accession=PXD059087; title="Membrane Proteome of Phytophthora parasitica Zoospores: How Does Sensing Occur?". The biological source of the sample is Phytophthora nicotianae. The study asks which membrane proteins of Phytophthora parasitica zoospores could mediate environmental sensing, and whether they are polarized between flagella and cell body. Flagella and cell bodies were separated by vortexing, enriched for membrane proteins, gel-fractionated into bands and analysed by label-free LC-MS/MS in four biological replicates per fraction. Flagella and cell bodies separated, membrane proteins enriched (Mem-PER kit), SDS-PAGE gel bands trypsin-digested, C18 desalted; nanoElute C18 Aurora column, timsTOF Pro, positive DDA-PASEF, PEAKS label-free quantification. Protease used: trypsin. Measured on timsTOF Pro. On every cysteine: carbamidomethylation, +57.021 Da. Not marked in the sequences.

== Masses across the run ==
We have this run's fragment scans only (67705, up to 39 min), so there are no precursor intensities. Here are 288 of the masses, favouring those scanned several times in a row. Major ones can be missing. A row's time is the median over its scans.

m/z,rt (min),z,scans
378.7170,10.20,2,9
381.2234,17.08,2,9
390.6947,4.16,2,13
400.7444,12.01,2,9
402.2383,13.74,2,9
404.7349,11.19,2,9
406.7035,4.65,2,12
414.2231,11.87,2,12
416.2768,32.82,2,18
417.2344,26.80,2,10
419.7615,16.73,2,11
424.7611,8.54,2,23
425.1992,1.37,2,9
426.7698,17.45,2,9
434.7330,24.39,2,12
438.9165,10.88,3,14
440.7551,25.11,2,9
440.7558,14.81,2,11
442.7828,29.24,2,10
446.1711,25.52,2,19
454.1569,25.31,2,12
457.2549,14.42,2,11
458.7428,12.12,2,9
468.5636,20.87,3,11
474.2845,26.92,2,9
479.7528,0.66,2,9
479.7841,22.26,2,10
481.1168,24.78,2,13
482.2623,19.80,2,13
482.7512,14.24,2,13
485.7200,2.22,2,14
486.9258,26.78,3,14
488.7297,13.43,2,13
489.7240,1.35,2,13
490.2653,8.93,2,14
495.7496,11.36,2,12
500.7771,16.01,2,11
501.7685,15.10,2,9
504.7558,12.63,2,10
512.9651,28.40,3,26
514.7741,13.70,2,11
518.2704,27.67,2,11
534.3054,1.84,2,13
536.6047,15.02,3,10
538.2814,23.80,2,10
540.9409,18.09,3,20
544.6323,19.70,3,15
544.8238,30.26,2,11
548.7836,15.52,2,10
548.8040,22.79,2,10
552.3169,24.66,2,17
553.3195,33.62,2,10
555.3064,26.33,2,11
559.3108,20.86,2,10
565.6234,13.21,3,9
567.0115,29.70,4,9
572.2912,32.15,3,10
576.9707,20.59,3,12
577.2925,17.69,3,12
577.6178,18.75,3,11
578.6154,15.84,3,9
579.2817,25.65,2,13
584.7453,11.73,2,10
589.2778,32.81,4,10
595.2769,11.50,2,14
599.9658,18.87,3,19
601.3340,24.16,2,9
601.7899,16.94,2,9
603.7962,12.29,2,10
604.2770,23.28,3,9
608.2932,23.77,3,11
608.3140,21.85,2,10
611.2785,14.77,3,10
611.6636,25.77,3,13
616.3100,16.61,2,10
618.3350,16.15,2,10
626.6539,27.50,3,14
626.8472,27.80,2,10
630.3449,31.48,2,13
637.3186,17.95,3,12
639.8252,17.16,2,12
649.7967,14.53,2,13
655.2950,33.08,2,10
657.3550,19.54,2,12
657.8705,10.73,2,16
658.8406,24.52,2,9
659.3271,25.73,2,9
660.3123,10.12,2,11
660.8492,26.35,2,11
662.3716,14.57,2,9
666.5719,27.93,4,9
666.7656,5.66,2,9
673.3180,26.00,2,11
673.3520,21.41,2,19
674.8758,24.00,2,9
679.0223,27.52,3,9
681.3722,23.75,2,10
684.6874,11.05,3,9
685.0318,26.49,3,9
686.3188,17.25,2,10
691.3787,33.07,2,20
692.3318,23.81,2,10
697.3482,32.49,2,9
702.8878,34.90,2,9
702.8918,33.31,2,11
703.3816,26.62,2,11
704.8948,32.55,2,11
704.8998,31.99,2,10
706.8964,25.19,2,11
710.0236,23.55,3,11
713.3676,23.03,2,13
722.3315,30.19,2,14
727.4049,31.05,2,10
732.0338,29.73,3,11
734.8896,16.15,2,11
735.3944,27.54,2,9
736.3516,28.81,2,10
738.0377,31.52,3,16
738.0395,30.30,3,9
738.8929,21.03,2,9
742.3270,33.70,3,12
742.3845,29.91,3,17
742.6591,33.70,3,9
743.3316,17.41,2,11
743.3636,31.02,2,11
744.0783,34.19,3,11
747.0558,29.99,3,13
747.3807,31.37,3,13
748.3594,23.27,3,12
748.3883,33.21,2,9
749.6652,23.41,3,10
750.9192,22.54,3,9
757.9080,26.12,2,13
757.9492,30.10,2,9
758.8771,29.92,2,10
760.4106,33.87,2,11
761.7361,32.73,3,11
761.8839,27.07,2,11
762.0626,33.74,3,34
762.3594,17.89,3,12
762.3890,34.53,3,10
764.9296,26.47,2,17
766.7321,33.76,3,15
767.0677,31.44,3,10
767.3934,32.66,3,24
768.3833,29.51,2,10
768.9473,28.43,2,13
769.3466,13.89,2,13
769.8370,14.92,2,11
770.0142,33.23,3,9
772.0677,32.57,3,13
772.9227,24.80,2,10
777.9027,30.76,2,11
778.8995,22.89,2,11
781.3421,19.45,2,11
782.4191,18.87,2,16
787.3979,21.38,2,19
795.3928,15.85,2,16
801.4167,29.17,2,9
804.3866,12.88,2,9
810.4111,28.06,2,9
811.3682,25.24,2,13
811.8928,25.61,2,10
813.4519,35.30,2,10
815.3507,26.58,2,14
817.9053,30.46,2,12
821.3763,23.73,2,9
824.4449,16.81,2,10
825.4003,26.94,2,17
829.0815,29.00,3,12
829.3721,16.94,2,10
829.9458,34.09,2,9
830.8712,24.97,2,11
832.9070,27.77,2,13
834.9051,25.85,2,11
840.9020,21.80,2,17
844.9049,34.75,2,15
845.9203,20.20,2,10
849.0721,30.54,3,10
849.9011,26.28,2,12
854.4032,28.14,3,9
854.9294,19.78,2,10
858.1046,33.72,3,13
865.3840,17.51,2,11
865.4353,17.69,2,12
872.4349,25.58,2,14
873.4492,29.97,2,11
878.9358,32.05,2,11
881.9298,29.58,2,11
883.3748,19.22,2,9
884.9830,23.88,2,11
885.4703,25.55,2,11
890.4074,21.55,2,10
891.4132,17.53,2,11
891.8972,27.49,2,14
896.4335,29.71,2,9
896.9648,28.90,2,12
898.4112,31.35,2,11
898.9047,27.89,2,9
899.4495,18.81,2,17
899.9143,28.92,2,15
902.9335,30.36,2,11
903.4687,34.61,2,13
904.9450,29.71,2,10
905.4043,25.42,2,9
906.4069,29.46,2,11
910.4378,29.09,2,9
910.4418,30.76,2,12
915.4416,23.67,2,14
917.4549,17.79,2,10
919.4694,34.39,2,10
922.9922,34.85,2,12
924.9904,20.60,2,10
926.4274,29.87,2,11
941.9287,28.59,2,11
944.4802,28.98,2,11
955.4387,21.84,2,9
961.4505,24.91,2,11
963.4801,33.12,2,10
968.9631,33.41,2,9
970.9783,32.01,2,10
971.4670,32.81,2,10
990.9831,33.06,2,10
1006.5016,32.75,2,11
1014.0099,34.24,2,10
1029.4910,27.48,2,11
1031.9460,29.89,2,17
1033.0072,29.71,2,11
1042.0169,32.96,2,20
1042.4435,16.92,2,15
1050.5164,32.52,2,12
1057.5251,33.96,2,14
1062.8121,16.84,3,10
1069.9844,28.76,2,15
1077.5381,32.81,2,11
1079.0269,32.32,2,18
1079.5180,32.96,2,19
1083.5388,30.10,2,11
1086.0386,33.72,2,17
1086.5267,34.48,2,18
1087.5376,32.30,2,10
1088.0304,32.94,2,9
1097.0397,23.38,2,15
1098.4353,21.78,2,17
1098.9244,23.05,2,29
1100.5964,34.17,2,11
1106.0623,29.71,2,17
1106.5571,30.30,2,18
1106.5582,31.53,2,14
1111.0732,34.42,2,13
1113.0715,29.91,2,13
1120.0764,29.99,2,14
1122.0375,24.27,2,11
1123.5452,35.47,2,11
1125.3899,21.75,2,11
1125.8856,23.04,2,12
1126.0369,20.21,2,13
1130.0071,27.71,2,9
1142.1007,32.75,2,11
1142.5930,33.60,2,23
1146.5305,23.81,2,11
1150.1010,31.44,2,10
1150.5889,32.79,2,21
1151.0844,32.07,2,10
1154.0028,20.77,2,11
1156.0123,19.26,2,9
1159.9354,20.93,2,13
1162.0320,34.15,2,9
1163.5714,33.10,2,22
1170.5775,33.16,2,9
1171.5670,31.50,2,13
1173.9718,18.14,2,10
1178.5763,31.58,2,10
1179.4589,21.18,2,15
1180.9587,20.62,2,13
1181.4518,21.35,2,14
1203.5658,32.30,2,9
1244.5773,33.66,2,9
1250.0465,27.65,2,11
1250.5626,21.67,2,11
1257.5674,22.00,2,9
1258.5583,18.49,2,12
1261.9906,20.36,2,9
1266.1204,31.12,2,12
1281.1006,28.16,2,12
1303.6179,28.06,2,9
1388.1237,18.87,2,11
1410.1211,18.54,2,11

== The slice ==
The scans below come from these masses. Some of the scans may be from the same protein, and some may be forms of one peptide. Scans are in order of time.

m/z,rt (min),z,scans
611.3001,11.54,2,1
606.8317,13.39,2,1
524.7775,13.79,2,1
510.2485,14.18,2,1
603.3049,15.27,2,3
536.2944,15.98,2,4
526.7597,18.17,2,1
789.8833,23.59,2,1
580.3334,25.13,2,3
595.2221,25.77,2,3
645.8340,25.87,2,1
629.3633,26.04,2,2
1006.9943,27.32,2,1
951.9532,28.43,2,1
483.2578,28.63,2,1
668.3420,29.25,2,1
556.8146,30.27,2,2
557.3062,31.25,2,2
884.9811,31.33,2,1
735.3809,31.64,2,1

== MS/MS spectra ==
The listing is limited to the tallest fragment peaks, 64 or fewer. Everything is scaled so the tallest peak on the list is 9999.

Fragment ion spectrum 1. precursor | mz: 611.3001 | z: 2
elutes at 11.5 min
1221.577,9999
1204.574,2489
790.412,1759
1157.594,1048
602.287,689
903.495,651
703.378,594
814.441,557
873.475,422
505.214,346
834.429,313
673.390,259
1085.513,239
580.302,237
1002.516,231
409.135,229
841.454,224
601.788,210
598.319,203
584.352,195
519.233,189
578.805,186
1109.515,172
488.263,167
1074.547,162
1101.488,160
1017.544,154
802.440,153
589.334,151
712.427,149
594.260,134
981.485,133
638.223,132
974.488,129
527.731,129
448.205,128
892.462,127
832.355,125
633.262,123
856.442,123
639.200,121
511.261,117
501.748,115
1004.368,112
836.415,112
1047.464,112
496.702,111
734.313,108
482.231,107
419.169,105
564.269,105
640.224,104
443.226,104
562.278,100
Fragment assignments:
- y5, 589.334
- y6, 703.378
- y7, 790.412
- y8, 903.495
- y9, 1017.544
- y10, 1074.547
- b5, 519.233
- b6, 633.262
- b7, 734.313
- b10, 1047.464
- parent-H2O^2, 602.287
Possible identities:
1. M(+15.99)GNLSNTELAR (firm, 99%)
Probable second peptide in the scan: M(+15.99)AEAELVQEGK, charge 2, m/z 610.80; its peaks: y6 673.390, y7 802.440, y8 873.475, y9 1002.516

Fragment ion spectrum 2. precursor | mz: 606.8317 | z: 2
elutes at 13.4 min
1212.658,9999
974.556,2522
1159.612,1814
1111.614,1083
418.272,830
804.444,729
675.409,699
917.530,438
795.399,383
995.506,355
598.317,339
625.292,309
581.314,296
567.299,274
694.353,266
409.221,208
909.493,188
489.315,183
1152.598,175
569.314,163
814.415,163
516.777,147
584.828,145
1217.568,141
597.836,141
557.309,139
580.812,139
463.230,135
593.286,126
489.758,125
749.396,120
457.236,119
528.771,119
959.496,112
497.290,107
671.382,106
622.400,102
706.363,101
Fragment assignments:
- y4, 418.272
- y7, 675.409
- y8, 804.444
- y9, 917.530
- y10, 974.556
- y11, 1111.614
- b4, 409.221
- b6, 625.292
- b8, 795.399
- b10, 995.506
- b7-H2O, 706.363
- parent-H2O^2, 597.836
- parent-NH3^2, 598.317
- parent, 1212.658
Possible identities:
1. THGIESVALSAK (firm, 99%)

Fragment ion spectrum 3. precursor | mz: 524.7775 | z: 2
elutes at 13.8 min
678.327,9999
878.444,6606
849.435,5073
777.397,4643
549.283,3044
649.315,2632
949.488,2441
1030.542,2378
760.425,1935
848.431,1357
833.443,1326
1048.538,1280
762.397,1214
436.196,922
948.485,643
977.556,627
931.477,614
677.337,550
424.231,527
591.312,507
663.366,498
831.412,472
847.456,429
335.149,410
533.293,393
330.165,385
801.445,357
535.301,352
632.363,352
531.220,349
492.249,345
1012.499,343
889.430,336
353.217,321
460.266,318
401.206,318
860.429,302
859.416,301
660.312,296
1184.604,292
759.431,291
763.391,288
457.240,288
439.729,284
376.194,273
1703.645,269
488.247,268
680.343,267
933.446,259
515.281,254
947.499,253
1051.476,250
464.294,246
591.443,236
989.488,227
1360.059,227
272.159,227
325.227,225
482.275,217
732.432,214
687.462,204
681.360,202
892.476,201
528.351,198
Fragment assignments:
- y2, 335.149
- y3, 436.196
- y4, 549.283
- y5, 678.327
- y6, 777.397
- y7, 878.444
- y7^2, 439.729
- y8, 949.488
- b3, 272.159
- y5-H2O, 660.312
- y7-H2O, 860.429
- y8-H2O, 931.477
- b4-H2O, 353.217
- TVE internal, 330.165
- ATVE internal, 401.206
Possible identities:
1. VATVEITCR (firm, 99%)

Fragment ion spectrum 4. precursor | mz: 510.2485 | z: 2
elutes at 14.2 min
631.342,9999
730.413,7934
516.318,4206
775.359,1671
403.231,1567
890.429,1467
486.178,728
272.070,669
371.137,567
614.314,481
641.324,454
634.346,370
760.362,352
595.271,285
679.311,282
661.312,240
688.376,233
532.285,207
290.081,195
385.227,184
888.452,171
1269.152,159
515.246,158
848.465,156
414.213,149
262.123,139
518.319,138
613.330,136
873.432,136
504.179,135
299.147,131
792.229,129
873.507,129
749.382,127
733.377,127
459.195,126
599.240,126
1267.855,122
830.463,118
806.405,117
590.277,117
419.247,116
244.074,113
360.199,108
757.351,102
Fragment assignments:
- y3, 403.231
- y4, 516.318
- y5, 631.342
- y6, 730.413
- y7, 890.429
- b2, 290.081
- b4, 504.179
- y3-H2O, 385.227
- y5-H2O, 613.330
- y5-NH3, 614.314
- b2-H2O, 272.070
- b3-H2O, 371.137
Possible identities:
1. ECVDIVER (firm, 99%)

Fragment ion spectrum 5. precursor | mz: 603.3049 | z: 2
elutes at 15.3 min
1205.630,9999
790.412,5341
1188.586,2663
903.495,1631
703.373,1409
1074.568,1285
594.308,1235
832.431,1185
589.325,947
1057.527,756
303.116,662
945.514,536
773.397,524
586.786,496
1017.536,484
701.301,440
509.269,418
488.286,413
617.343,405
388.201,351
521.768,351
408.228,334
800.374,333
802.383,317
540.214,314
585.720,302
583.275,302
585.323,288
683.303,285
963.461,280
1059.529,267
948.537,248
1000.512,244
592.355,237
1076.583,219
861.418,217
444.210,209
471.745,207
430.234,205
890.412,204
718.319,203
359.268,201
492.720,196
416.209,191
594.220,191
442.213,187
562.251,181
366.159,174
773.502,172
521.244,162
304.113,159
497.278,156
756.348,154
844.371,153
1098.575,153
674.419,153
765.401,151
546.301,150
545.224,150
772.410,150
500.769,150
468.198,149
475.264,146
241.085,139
Compared with scan 1, this peptide measures about 15.99 Da lighter. Recurring here: scan 1's y5, y6, y7, y8, y9 and y10. Moved by the same mass: that scan's b7 to 718.319.
Fragment assignments:
- y4, 488.286
- y5, 589.325
- y6, 703.373
- y7, 790.412
- y8, 903.495
- y9, 1017.536
- y9^2, 509.269
- y10, 1074.568
- b3, 303.116
- b7, 718.319
- y7-H2O, 772.410
- y9-NH3, 1000.512
- y10-NH3, 1057.527
- b7-NH3, 701.301
Possible identities:
1. MGNLSNTELAR (firm, 99%)
Probable second peptide in the scan: YPLSQAAAAASR, charge 2, m/z 603.32; its peaks: y5 475.264, y6 546.301, y7 617.343, y9 832.431, y10 945.514

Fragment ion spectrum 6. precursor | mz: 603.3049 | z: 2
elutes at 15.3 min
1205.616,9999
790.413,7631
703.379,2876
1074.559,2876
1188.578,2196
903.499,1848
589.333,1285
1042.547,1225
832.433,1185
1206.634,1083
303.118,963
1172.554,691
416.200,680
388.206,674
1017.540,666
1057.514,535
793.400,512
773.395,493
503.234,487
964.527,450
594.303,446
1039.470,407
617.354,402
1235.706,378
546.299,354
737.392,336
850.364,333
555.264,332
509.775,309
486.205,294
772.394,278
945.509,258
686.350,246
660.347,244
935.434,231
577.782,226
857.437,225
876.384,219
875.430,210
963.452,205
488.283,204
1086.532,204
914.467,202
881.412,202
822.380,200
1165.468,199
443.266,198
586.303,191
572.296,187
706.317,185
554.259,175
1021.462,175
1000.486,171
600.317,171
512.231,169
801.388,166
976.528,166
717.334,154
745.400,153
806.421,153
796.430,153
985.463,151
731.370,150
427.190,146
The same precursor as scan 5 and at about the same time. The peaks in common include that scan's b3, y4, y5, y6, y7, y8, y9 and y10.
Fragment assignments:
- y4, 488.283
- y5, 589.333
- y6, 703.379
- y7, 790.413
- y8, 903.499
- y9, 1017.540
- y10, 1074.559
- b3, 303.118
- b4, 416.200
- b5, 503.234
- y6-NH3, 686.350
- y7-H2O, 772.394
- y7-NH3, 773.395
- b5-NH3, 486.205
- a4, 388.206
- parent-H2O^2, 594.303
Possible identities:
1. MGNLSNTELAR (firm, 99%)

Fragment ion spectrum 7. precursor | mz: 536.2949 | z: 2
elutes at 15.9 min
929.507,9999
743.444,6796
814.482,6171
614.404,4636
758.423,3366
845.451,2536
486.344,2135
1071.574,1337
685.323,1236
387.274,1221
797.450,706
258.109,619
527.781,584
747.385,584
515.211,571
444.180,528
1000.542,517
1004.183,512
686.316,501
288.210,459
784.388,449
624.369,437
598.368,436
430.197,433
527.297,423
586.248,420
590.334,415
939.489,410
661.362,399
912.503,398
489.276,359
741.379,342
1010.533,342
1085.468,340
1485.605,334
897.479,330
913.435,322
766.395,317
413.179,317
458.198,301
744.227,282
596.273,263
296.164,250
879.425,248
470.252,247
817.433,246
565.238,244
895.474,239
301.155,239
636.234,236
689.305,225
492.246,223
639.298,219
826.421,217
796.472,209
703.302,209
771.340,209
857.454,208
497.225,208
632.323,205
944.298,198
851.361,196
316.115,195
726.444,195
Fragment assignments:
- y2, 288.210
- y3, 387.274
- y4, 486.344
- y5, 614.404
- y6, 743.444
- y7, 814.482
- y8, 929.507
- y9, 1000.542
- b3, 258.109
- b5, 458.198
- b6, 586.248
- b7, 685.323
- b8, 784.388
- b9, 897.479
- y7-H2O, 796.472
- y7-NH3, 797.450
- a5, 430.197
- parent-H2O^2, 527.297
- parent-NH3^2, 527.781
- DAE internal, 316.115
Possible identities:
1. AADAEQVVLR (firm, 99%)

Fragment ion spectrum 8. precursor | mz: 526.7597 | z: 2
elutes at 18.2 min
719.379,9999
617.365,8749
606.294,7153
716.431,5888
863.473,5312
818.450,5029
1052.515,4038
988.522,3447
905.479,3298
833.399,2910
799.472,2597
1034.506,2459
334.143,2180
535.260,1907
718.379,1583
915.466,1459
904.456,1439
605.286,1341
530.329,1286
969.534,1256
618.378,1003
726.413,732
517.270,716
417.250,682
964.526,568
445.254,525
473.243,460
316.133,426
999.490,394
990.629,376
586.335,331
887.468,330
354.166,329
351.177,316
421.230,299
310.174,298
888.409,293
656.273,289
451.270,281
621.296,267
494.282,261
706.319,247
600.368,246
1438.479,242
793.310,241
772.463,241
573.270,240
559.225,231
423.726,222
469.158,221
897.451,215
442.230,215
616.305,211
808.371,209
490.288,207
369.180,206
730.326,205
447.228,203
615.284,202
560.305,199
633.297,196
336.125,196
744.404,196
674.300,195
Fragment assignments:
- y4, 535.260
- y5, 606.294
- y6, 719.379
- y7, 818.450
- y8, 905.479
- b3, 334.143
- b4, 447.228
- b6, 633.297
- b7, 793.310
- y8-H2O, 887.468
- b3-H2O, 316.133
- b6-H2O, 615.284
- b8-H2O, 888.409
- parent, 1052.515
Possible identities:
1. M(+15.99)SVLADCLK (firm, 99%)
Probable second peptide in the scan: STM(+15.99)VSLLER, charge 2, m/z 526.28; its peaks: b3 336.125, y3 417.250, y4 530.329, y5 617.365, y6 716.431, y7 863.473

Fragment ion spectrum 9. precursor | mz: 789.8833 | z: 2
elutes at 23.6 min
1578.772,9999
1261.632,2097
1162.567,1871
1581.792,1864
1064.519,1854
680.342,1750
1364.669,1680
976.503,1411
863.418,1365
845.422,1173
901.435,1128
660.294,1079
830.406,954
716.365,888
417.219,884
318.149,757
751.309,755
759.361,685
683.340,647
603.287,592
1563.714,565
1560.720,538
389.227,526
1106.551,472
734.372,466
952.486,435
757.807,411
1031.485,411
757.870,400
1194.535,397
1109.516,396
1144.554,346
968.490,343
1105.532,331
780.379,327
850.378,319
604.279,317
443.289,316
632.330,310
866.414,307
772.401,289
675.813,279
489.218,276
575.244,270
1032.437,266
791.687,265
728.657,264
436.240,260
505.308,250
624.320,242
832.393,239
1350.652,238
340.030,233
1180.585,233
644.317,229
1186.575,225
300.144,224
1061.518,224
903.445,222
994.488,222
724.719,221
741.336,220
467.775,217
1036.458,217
Fragment assignments:
- y8, 734.372
- y9, 863.418
- y10, 976.503
- y11, 1105.532
- y12, 1162.567
- y13, 1261.632
- b3, 318.149
- b4, 417.219
- b6, 603.287
- b7, 716.365
- b8, 845.422
- y12-H2O, 1144.554
- b3-H2O, 300.144
- a4, 389.227
- parent, 1578.772
Possible identities:
1. M(+15.99)AVVGELEVSAADSGK (good, 90%)

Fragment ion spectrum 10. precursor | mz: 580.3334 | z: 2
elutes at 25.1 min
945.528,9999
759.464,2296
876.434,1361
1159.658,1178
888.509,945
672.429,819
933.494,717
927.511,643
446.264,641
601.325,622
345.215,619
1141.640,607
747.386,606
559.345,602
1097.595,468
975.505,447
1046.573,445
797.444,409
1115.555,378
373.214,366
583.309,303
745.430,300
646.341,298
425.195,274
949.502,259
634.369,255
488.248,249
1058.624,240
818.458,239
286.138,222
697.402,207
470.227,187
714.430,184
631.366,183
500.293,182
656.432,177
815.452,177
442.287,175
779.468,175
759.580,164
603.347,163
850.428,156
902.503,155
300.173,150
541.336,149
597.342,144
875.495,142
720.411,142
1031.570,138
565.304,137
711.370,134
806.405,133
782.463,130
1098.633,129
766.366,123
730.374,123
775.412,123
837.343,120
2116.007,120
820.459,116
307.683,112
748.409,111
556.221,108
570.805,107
Fragment assignments:
- y3, 345.215
- y4, 446.264
- y5, 559.345
- y6, 672.429
- y7, 759.464
- y8, 888.509
- y9, 945.528
- y10, 1058.624
- b6, 601.325
- b8, 815.452
- y5-H2O, 541.336
- y9-H2O, 927.511
- b5-H2O, 470.227
- b6-H2O, 583.309
- b8-H2O, 797.444
- parent, 1159.658
Possible identities:
1. TLGESLLTPTK (firm, 99%)

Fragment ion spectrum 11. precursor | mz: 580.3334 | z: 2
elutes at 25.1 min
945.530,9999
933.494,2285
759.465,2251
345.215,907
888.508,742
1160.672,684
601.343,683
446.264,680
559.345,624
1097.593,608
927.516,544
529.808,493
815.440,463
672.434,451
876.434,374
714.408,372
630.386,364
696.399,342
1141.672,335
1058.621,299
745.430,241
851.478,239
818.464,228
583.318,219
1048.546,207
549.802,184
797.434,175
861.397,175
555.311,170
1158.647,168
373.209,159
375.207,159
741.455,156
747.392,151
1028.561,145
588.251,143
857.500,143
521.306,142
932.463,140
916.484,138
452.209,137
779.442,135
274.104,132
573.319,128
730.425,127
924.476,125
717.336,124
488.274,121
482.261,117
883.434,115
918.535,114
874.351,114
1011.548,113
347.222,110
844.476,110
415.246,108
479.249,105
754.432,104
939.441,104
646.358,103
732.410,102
Same precursor as scan 10 and at about the same time. Shared peaks include scan 10's y3, y4, y5, y6, y7, y8, y9 and y10.
Fragment assignments:
- y3, 345.215
- y4, 446.264
- y5, 559.345
- y6, 672.434
- y7, 759.465
- y8, 888.508
- y9, 945.530
- y10, 1058.621
- y10^2, 529.808
- b7, 714.408
- y7-H2O, 741.455
- y9-H2O, 927.516
- b6-H2O, 583.318
- b7-H2O, 696.399
- GES internal, 274.104
Possible identities:
1. TLGESLLTPTK (firm, 99%)

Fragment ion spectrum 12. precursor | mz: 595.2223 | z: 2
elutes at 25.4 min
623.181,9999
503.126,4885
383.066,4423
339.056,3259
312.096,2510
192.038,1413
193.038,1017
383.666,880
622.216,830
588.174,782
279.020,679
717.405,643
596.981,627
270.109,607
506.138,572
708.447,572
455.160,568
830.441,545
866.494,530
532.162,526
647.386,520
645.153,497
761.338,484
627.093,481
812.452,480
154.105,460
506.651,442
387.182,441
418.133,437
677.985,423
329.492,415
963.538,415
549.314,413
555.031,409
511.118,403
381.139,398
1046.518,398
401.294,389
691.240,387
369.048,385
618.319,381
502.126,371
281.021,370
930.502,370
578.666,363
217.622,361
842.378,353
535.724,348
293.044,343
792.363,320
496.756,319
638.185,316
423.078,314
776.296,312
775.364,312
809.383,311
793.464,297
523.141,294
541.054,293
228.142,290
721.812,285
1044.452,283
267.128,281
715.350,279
Fragment assignments: no ion series assigned
Possible identities: unassigned

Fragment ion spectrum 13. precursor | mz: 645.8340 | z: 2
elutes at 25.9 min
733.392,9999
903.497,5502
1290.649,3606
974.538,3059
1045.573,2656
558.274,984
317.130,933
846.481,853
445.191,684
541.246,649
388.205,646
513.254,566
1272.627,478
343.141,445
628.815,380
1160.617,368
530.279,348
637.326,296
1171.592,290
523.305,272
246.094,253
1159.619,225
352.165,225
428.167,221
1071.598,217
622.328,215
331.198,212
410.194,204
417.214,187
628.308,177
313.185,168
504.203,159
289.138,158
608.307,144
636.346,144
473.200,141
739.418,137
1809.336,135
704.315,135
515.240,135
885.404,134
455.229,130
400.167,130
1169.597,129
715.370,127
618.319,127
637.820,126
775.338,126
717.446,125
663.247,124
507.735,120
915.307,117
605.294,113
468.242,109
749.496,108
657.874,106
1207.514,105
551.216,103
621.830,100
Fragment assignments:
- y3, 331.198
- y6, 636.346
- y7, 733.392
- y8, 846.481
- y9, 903.497
- y10, 974.538
- y11, 1045.573
- y12, 1159.619
- b2, 246.094
- b3, 317.130
- b5, 445.191
- b6, 558.274
- y3-H2O, 313.185
- y6-H2O, 618.319
- y7-H2O, 715.370
- b5-NH3, 428.167
- b6-NH3, 541.246
- a3, 289.138
- a6, 530.279
- parent-NH3^2, 637.326
Possible identities:
1. MNAAGIPTFGPSK (firm, 99%)

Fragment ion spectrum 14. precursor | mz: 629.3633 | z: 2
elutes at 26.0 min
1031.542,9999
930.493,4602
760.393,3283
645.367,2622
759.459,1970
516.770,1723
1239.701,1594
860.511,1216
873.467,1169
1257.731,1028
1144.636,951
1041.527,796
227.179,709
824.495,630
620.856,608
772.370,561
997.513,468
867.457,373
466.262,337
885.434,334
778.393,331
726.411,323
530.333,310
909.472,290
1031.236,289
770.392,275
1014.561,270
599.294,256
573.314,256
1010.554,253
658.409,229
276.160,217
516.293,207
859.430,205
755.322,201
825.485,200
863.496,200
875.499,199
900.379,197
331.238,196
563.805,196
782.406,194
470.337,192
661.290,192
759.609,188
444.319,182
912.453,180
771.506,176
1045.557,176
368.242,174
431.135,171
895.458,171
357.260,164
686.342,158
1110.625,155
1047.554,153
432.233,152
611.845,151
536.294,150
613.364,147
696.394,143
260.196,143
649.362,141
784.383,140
Fragment assignments:
- y2, 260.196
- y3, 331.238
- y5, 530.333
- y6, 645.367
- y7, 760.393
- y8, 873.467
- y9, 930.493
- y10, 1031.542
- y11, 1144.636
- b2, 227.179
- b6, 613.364
- y11-H2O^2, 563.805
- b9-H2O, 909.472
- parent-NH3^2, 620.856
Possible identities:
1. IITGLDDAQALK (firm, 99%)

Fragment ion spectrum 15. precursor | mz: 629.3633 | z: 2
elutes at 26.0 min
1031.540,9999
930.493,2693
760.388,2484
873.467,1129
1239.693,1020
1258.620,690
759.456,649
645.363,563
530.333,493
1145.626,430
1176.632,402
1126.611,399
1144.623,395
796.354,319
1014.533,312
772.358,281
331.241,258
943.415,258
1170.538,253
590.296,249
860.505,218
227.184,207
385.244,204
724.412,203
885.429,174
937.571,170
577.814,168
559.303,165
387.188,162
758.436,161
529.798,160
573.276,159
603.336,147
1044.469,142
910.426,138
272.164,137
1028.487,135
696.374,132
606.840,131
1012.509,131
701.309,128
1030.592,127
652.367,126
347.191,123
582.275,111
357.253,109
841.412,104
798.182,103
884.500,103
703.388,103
The same precursor as scan 14 and at about the same time. Recurring here: scan 14's y5, y6, y7, y8, y9, y10 and y11.
Fragment assignments:
- y5, 530.333
- y6, 645.363
- y7, 760.388
- y8, 873.467
- y9, 930.493
- y10, 1031.540
- y11, 1144.623
- b4, 385.244
- y11-H2O, 1126.611
- a4, 357.253
- ITG internal, 272.164
- TGLD internal, 387.188
- y11 isotope, 1145.626
Possible identities:
1. IITGLDDAQALK (firm, 99%)

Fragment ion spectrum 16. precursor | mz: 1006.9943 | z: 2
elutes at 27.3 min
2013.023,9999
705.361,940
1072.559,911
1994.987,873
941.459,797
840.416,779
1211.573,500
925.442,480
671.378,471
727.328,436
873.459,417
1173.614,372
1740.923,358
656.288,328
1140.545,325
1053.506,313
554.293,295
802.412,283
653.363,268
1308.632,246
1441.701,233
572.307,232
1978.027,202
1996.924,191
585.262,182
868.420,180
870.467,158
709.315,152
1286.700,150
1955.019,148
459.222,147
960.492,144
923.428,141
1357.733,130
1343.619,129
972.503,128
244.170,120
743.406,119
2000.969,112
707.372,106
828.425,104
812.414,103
Fragment assignments:
- y2, 244.170
- y6, 705.361
- y7, 868.420
- y8, 925.442
- y9, 1053.506
- y10, 1140.545
- y11, 1211.573
- y13, 1441.701
- y15^2, 828.425
- b6, 459.222
- b7, 572.307
- b8, 671.378
- b9, 802.412
- b10, 873.459
- b11, 960.492
- b14, 1308.632
- b7-H2O, 554.293
- b8-H2O, 653.363
Possible identities:
1. SGAAATIVMASQGYPNSYPK (firm, 99%)

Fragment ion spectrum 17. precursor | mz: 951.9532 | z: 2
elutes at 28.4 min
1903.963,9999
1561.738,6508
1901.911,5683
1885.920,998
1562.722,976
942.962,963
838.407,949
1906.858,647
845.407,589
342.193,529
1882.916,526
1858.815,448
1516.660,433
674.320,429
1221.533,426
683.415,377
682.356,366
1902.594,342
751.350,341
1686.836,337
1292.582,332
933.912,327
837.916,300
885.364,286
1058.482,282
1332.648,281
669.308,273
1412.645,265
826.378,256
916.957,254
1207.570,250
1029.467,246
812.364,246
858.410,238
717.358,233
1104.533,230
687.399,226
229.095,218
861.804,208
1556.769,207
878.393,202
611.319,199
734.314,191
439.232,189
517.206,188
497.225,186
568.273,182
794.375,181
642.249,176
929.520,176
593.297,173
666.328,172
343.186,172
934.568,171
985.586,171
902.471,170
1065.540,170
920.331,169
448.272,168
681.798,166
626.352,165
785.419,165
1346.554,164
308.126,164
Fragment assignments:
- y5, 669.308
- y8, 1058.482
- y9, 1221.533
- y10, 1292.582
- y13, 1561.738
- y14^2, 837.916
- b2, 229.095
- b4, 439.232
- b6, 611.319
- b7, 682.356
- b8, 845.407
- b6-H2O, 593.297
Possible identities:
1. NNIPTAAYQNFTEYEK (good, 90%)

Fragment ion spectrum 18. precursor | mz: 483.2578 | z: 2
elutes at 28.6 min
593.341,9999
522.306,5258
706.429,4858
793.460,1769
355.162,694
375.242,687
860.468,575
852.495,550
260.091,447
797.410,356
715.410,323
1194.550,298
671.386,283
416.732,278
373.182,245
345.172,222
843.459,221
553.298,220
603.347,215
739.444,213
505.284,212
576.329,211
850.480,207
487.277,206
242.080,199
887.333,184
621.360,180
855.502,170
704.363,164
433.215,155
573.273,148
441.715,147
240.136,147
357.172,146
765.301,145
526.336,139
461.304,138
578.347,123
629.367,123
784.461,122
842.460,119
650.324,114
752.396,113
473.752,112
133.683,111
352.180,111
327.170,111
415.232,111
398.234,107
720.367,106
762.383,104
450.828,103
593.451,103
Fragment assignments:
- y3, 375.242
- y4, 522.306
- y5, 593.341
- y6, 706.429
- y7, 793.460
- y8, 850.480
- b3, 260.091
- y4-NH3, 505.284
- y8-H2O^2, 416.732
- b3-H2O, 242.080
- b4-H2O, 355.162
- b6-H2O, 573.273
Possible identities:
1. DGSLAFSLR (firm, 99%)

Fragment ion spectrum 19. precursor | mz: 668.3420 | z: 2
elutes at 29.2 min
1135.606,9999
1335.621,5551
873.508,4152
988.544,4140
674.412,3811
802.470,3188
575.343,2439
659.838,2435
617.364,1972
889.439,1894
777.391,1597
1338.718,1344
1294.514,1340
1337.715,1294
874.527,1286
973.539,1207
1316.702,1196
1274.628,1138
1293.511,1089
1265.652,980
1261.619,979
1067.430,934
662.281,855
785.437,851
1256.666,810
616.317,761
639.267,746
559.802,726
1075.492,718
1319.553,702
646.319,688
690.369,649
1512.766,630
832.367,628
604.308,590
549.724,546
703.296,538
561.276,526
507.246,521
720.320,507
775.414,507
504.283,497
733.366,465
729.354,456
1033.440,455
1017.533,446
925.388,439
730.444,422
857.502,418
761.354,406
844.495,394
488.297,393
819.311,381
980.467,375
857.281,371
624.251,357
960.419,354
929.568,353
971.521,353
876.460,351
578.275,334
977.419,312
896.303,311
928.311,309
Fragment assignments:
- y5, 575.343
- y6, 674.412
- y7, 802.470
- y8, 873.508
- y9, 988.544
- y10, 1135.606
- b6, 662.281
- b7, 761.354
- b9, 977.419
- y7-NH3, 785.437
- parent-NH3^2, 659.838
Possible identities:
1. AEFDAQVSEVLK (firm, 99%)
Probable second peptide in the scan: AEYENILTEVR, charge 2, m/z 668.84; its peaks: y4 504.283, y5 617.364, b6 720.320, y7 844.495, y8 973.539, y10 1265.652

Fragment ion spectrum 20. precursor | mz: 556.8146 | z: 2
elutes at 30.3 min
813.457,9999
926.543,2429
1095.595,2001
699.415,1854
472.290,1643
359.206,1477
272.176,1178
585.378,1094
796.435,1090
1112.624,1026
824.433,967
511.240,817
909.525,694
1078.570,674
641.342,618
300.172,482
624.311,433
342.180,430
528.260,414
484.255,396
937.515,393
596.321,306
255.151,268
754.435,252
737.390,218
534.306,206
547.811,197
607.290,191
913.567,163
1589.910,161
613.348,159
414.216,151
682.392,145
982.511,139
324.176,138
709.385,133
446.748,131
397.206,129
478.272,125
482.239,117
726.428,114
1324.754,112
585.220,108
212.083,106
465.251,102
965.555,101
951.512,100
Fragment assignments:
- y3, 359.206
- y4, 472.290
- y5, 585.378
- y6, 699.415
- y7, 813.457
- y8, 926.543
- b2, 300.172
- b3, 414.216
- b4, 528.260
- b5, 641.342
- b6, 754.435
- y3-NH3, 342.180
- y6-NH3, 682.392
- y7-NH3, 796.435
- y8-NH3, 909.525
- b4-NH3, 511.240
- b5-NH3, 624.311
- b6-NH3, 737.390
- a2, 272.176
- a5, 613.348
- a6, 726.428
- parent-H2O^2, 547.811
- parent, 1112.624
Possible identities:
1. WINNLLPSR (firm, 98%)

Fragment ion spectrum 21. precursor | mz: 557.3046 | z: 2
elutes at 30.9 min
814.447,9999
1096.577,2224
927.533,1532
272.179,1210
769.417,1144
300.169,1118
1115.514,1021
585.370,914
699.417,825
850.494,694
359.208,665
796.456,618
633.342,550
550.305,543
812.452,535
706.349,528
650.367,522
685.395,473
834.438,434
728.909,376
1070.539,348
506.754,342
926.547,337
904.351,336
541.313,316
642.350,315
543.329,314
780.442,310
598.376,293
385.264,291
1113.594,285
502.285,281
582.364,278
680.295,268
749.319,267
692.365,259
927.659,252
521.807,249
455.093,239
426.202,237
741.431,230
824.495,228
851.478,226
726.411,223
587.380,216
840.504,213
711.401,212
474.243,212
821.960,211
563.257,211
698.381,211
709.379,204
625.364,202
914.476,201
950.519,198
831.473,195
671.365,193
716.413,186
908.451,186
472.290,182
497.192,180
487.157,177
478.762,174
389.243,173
Against scan 20, this peptide measures about 0.98 Da heavier. The peaks in common include scan 20's b2, y3, y4, y5 and y6. Moved by the same mass: scan 20's y7 to 814.447, y8 to 927.533.
Fragment assignments:
- y3, 359.208
- y4, 472.290
- y5, 585.370
- y6, 699.417
- y7, 814.447
- y8, 927.533
- b2, 300.169
- b7-H2O, 834.438
- a2, 272.179
Possible identities:
1. WIN(+0.98)NLLPSR (firm, 98%)

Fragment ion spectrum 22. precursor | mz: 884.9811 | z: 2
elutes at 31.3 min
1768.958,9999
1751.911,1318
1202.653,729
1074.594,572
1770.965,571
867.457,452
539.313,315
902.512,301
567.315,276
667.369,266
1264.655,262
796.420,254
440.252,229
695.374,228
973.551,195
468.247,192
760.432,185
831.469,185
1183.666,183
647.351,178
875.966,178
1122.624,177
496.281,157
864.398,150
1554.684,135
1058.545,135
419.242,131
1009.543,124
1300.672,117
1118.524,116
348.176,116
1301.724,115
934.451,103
Fragment assignments:
- y6, 647.351
- y7, 760.432
- y8, 831.469
- y9, 902.512
- y10, 973.551
- y11, 1074.594
- y12, 1202.653
- y13, 1301.724
- b5, 468.247
- b6, 567.315
- b7, 695.374
- b8, 796.420
- b9, 867.457
- b11, 1009.543
- b12, 1122.624
- a5, 440.252
- parent-H2O^2, 875.966
- parent, 1768.958
- PDALV internal, 496.281
Possible identities:
1. APDALVQTAAALQTSGVR (good, 90%)

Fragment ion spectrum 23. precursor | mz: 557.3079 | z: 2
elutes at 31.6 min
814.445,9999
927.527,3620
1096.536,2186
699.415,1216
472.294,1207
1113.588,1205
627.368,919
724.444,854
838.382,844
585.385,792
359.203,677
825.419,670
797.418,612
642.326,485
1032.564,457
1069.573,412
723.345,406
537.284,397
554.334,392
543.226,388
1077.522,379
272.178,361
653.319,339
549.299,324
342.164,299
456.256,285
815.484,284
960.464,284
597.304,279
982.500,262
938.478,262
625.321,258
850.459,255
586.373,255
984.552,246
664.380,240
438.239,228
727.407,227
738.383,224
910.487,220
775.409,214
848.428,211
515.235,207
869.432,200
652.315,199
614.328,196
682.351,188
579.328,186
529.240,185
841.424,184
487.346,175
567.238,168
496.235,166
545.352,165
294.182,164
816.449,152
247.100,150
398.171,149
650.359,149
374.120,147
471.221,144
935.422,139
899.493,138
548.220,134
Same precursor as scan 21. Shared peaks include that scan's y3, y4, y6, y7 and y8.
Fragment assignments:
- y3, 359.203
- y4, 472.294
- y6, 699.415
- y7, 814.445
- y8, 927.527
- b4, 529.240
- b5, 642.326
- y7-NH3, 797.418
- y8-NH3, 910.487
- b3-NH3, 398.171
- b6-NH3, 738.383
- a2, 272.178
- a5, 614.328
Possible identities:
1. WIN(+0.98)NLLPSR (firm, 99%)

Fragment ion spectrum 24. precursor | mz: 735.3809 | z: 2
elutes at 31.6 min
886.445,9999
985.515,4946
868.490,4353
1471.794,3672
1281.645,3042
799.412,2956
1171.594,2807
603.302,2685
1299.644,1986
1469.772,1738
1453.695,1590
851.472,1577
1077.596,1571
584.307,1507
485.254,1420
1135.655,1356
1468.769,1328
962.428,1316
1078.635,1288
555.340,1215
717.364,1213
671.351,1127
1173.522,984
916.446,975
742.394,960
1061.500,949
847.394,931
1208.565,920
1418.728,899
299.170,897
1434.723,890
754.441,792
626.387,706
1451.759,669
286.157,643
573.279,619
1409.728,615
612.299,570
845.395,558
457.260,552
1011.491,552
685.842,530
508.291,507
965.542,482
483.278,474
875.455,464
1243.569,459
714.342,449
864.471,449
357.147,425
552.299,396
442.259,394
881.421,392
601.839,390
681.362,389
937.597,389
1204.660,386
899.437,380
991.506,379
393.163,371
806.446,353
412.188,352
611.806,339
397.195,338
Fragment assignments:
- y4, 508.291
- y6, 742.394
- y8, 886.445
- y9, 985.515
- y10, 1171.594
- y11, 1299.644
- y12^2, 685.842
- b3, 299.170
- b4, 485.254
- b6, 671.351
- b8, 799.412
- y11-H2O, 1281.645
- a4, 457.260
Possible identities:
1. VAQWVSGAYSFVR (firm, 99%)

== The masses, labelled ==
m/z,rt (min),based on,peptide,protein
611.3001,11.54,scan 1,M(+15.99)GNLSNTELAR,Trifunctional purine biosynthetic protein adenosine-3 (W2I8R0)
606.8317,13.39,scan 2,THGIESVALSAK,Trifunctional purine biosynthetic protein adenosine-3 (W2I8R0)
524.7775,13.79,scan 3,VATVEITCR,Uncharacterized protein (W2LQB5)
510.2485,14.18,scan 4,ECVDIVER,Trifunctional purine biosynthetic protein adenosine-3 (W2I8R0)
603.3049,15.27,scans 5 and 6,MGNLSNTELAR,Trifunctional purine biosynthetic protein adenosine-3 (W2I8R0)
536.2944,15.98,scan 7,AADAEQVVLR,Trifunctional purine biosynthetic protein adenosine-3 (W2I8R0)
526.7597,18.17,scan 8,M(+15.99)SVLADCLK,40S ribosomal protein S15a (W2M3F1)
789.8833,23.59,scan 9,M(+15.99)AVVGELEVSAADSGK,Uncharacterized protein (W2LQB5)
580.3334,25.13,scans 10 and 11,TLGESLLTPTK,Trifunctional purine biosynthetic protein adenosine-3 (W2I8R0)
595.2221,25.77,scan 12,no label,-
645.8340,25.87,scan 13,MNAAGIPTFGPSK,Trifunctional purine biosynthetic protein adenosine-3 (W2I8R0)
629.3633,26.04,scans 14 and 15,IITGLDDAQALK,Trifunctional purine biosynthetic protein adenosine-3 (W2I8R0)
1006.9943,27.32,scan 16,SGAAATIVMASQGYPNSYPK,Trifunctional purine biosynthetic protein adenosine-3 (W2I8R0)
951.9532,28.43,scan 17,NNIPTAAYQNFTEYEK,Trifunctional purine biosynthetic protein adenosine-3 (W2I8R0)
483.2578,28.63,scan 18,DGSLAFSLR,Trifunctional purine biosynthetic protein adenosine-3 (W2I8R0)
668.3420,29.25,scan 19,AEFDAQVSEVLK,Trifunctional purine biosynthetic protein adenosine-3 (W2I8R0)
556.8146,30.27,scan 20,WINNLLPSR,40S ribosomal protein S15a (W2M3F1)
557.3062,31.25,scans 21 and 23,WIN(+0.98)NLLPSR,40S ribosomal protein S15a (W2M3F1)
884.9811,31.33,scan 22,APDALVQTAAALQTSGVR,Trifunctional purine biosynthetic protein adenosine-3 (W2I8R0)
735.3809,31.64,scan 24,VAQWVSGAYSFVR,Trifunctional purine biosynthetic protein adenosine-3 (W2I8R0)

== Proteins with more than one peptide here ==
- Scans 1, 2, 4, 5, 6, 7, 10, 11, 13, 14, 15, 16, 17, 18, 19, 22 and 24: 13 peptides of Trifunctional purine biosynthetic protein adenosine-3 (L916_17057, W2I8R0). These scans cover residues 15-32, 90-102, 130-138, 254-266, 285-300, 416-423, 496-515, 518-529, 646-657, 662-673, 1010-1020, 1079-1089 and 1130-1139 of its 1143 residues.
- Scans 3 and 9: 2 peptides of Uncharacterized protein (L917_04175, W2LQB5). These scans cover residues 155-163 and 183-198 of its 256 residues.
- Scans 8, 20, 21 and 23: 2 peptides of 40S ribosomal protein S15a (AM587_10013052, W2M3F1). These scans cover residues 4-12 and 89-97 of its 130 residues.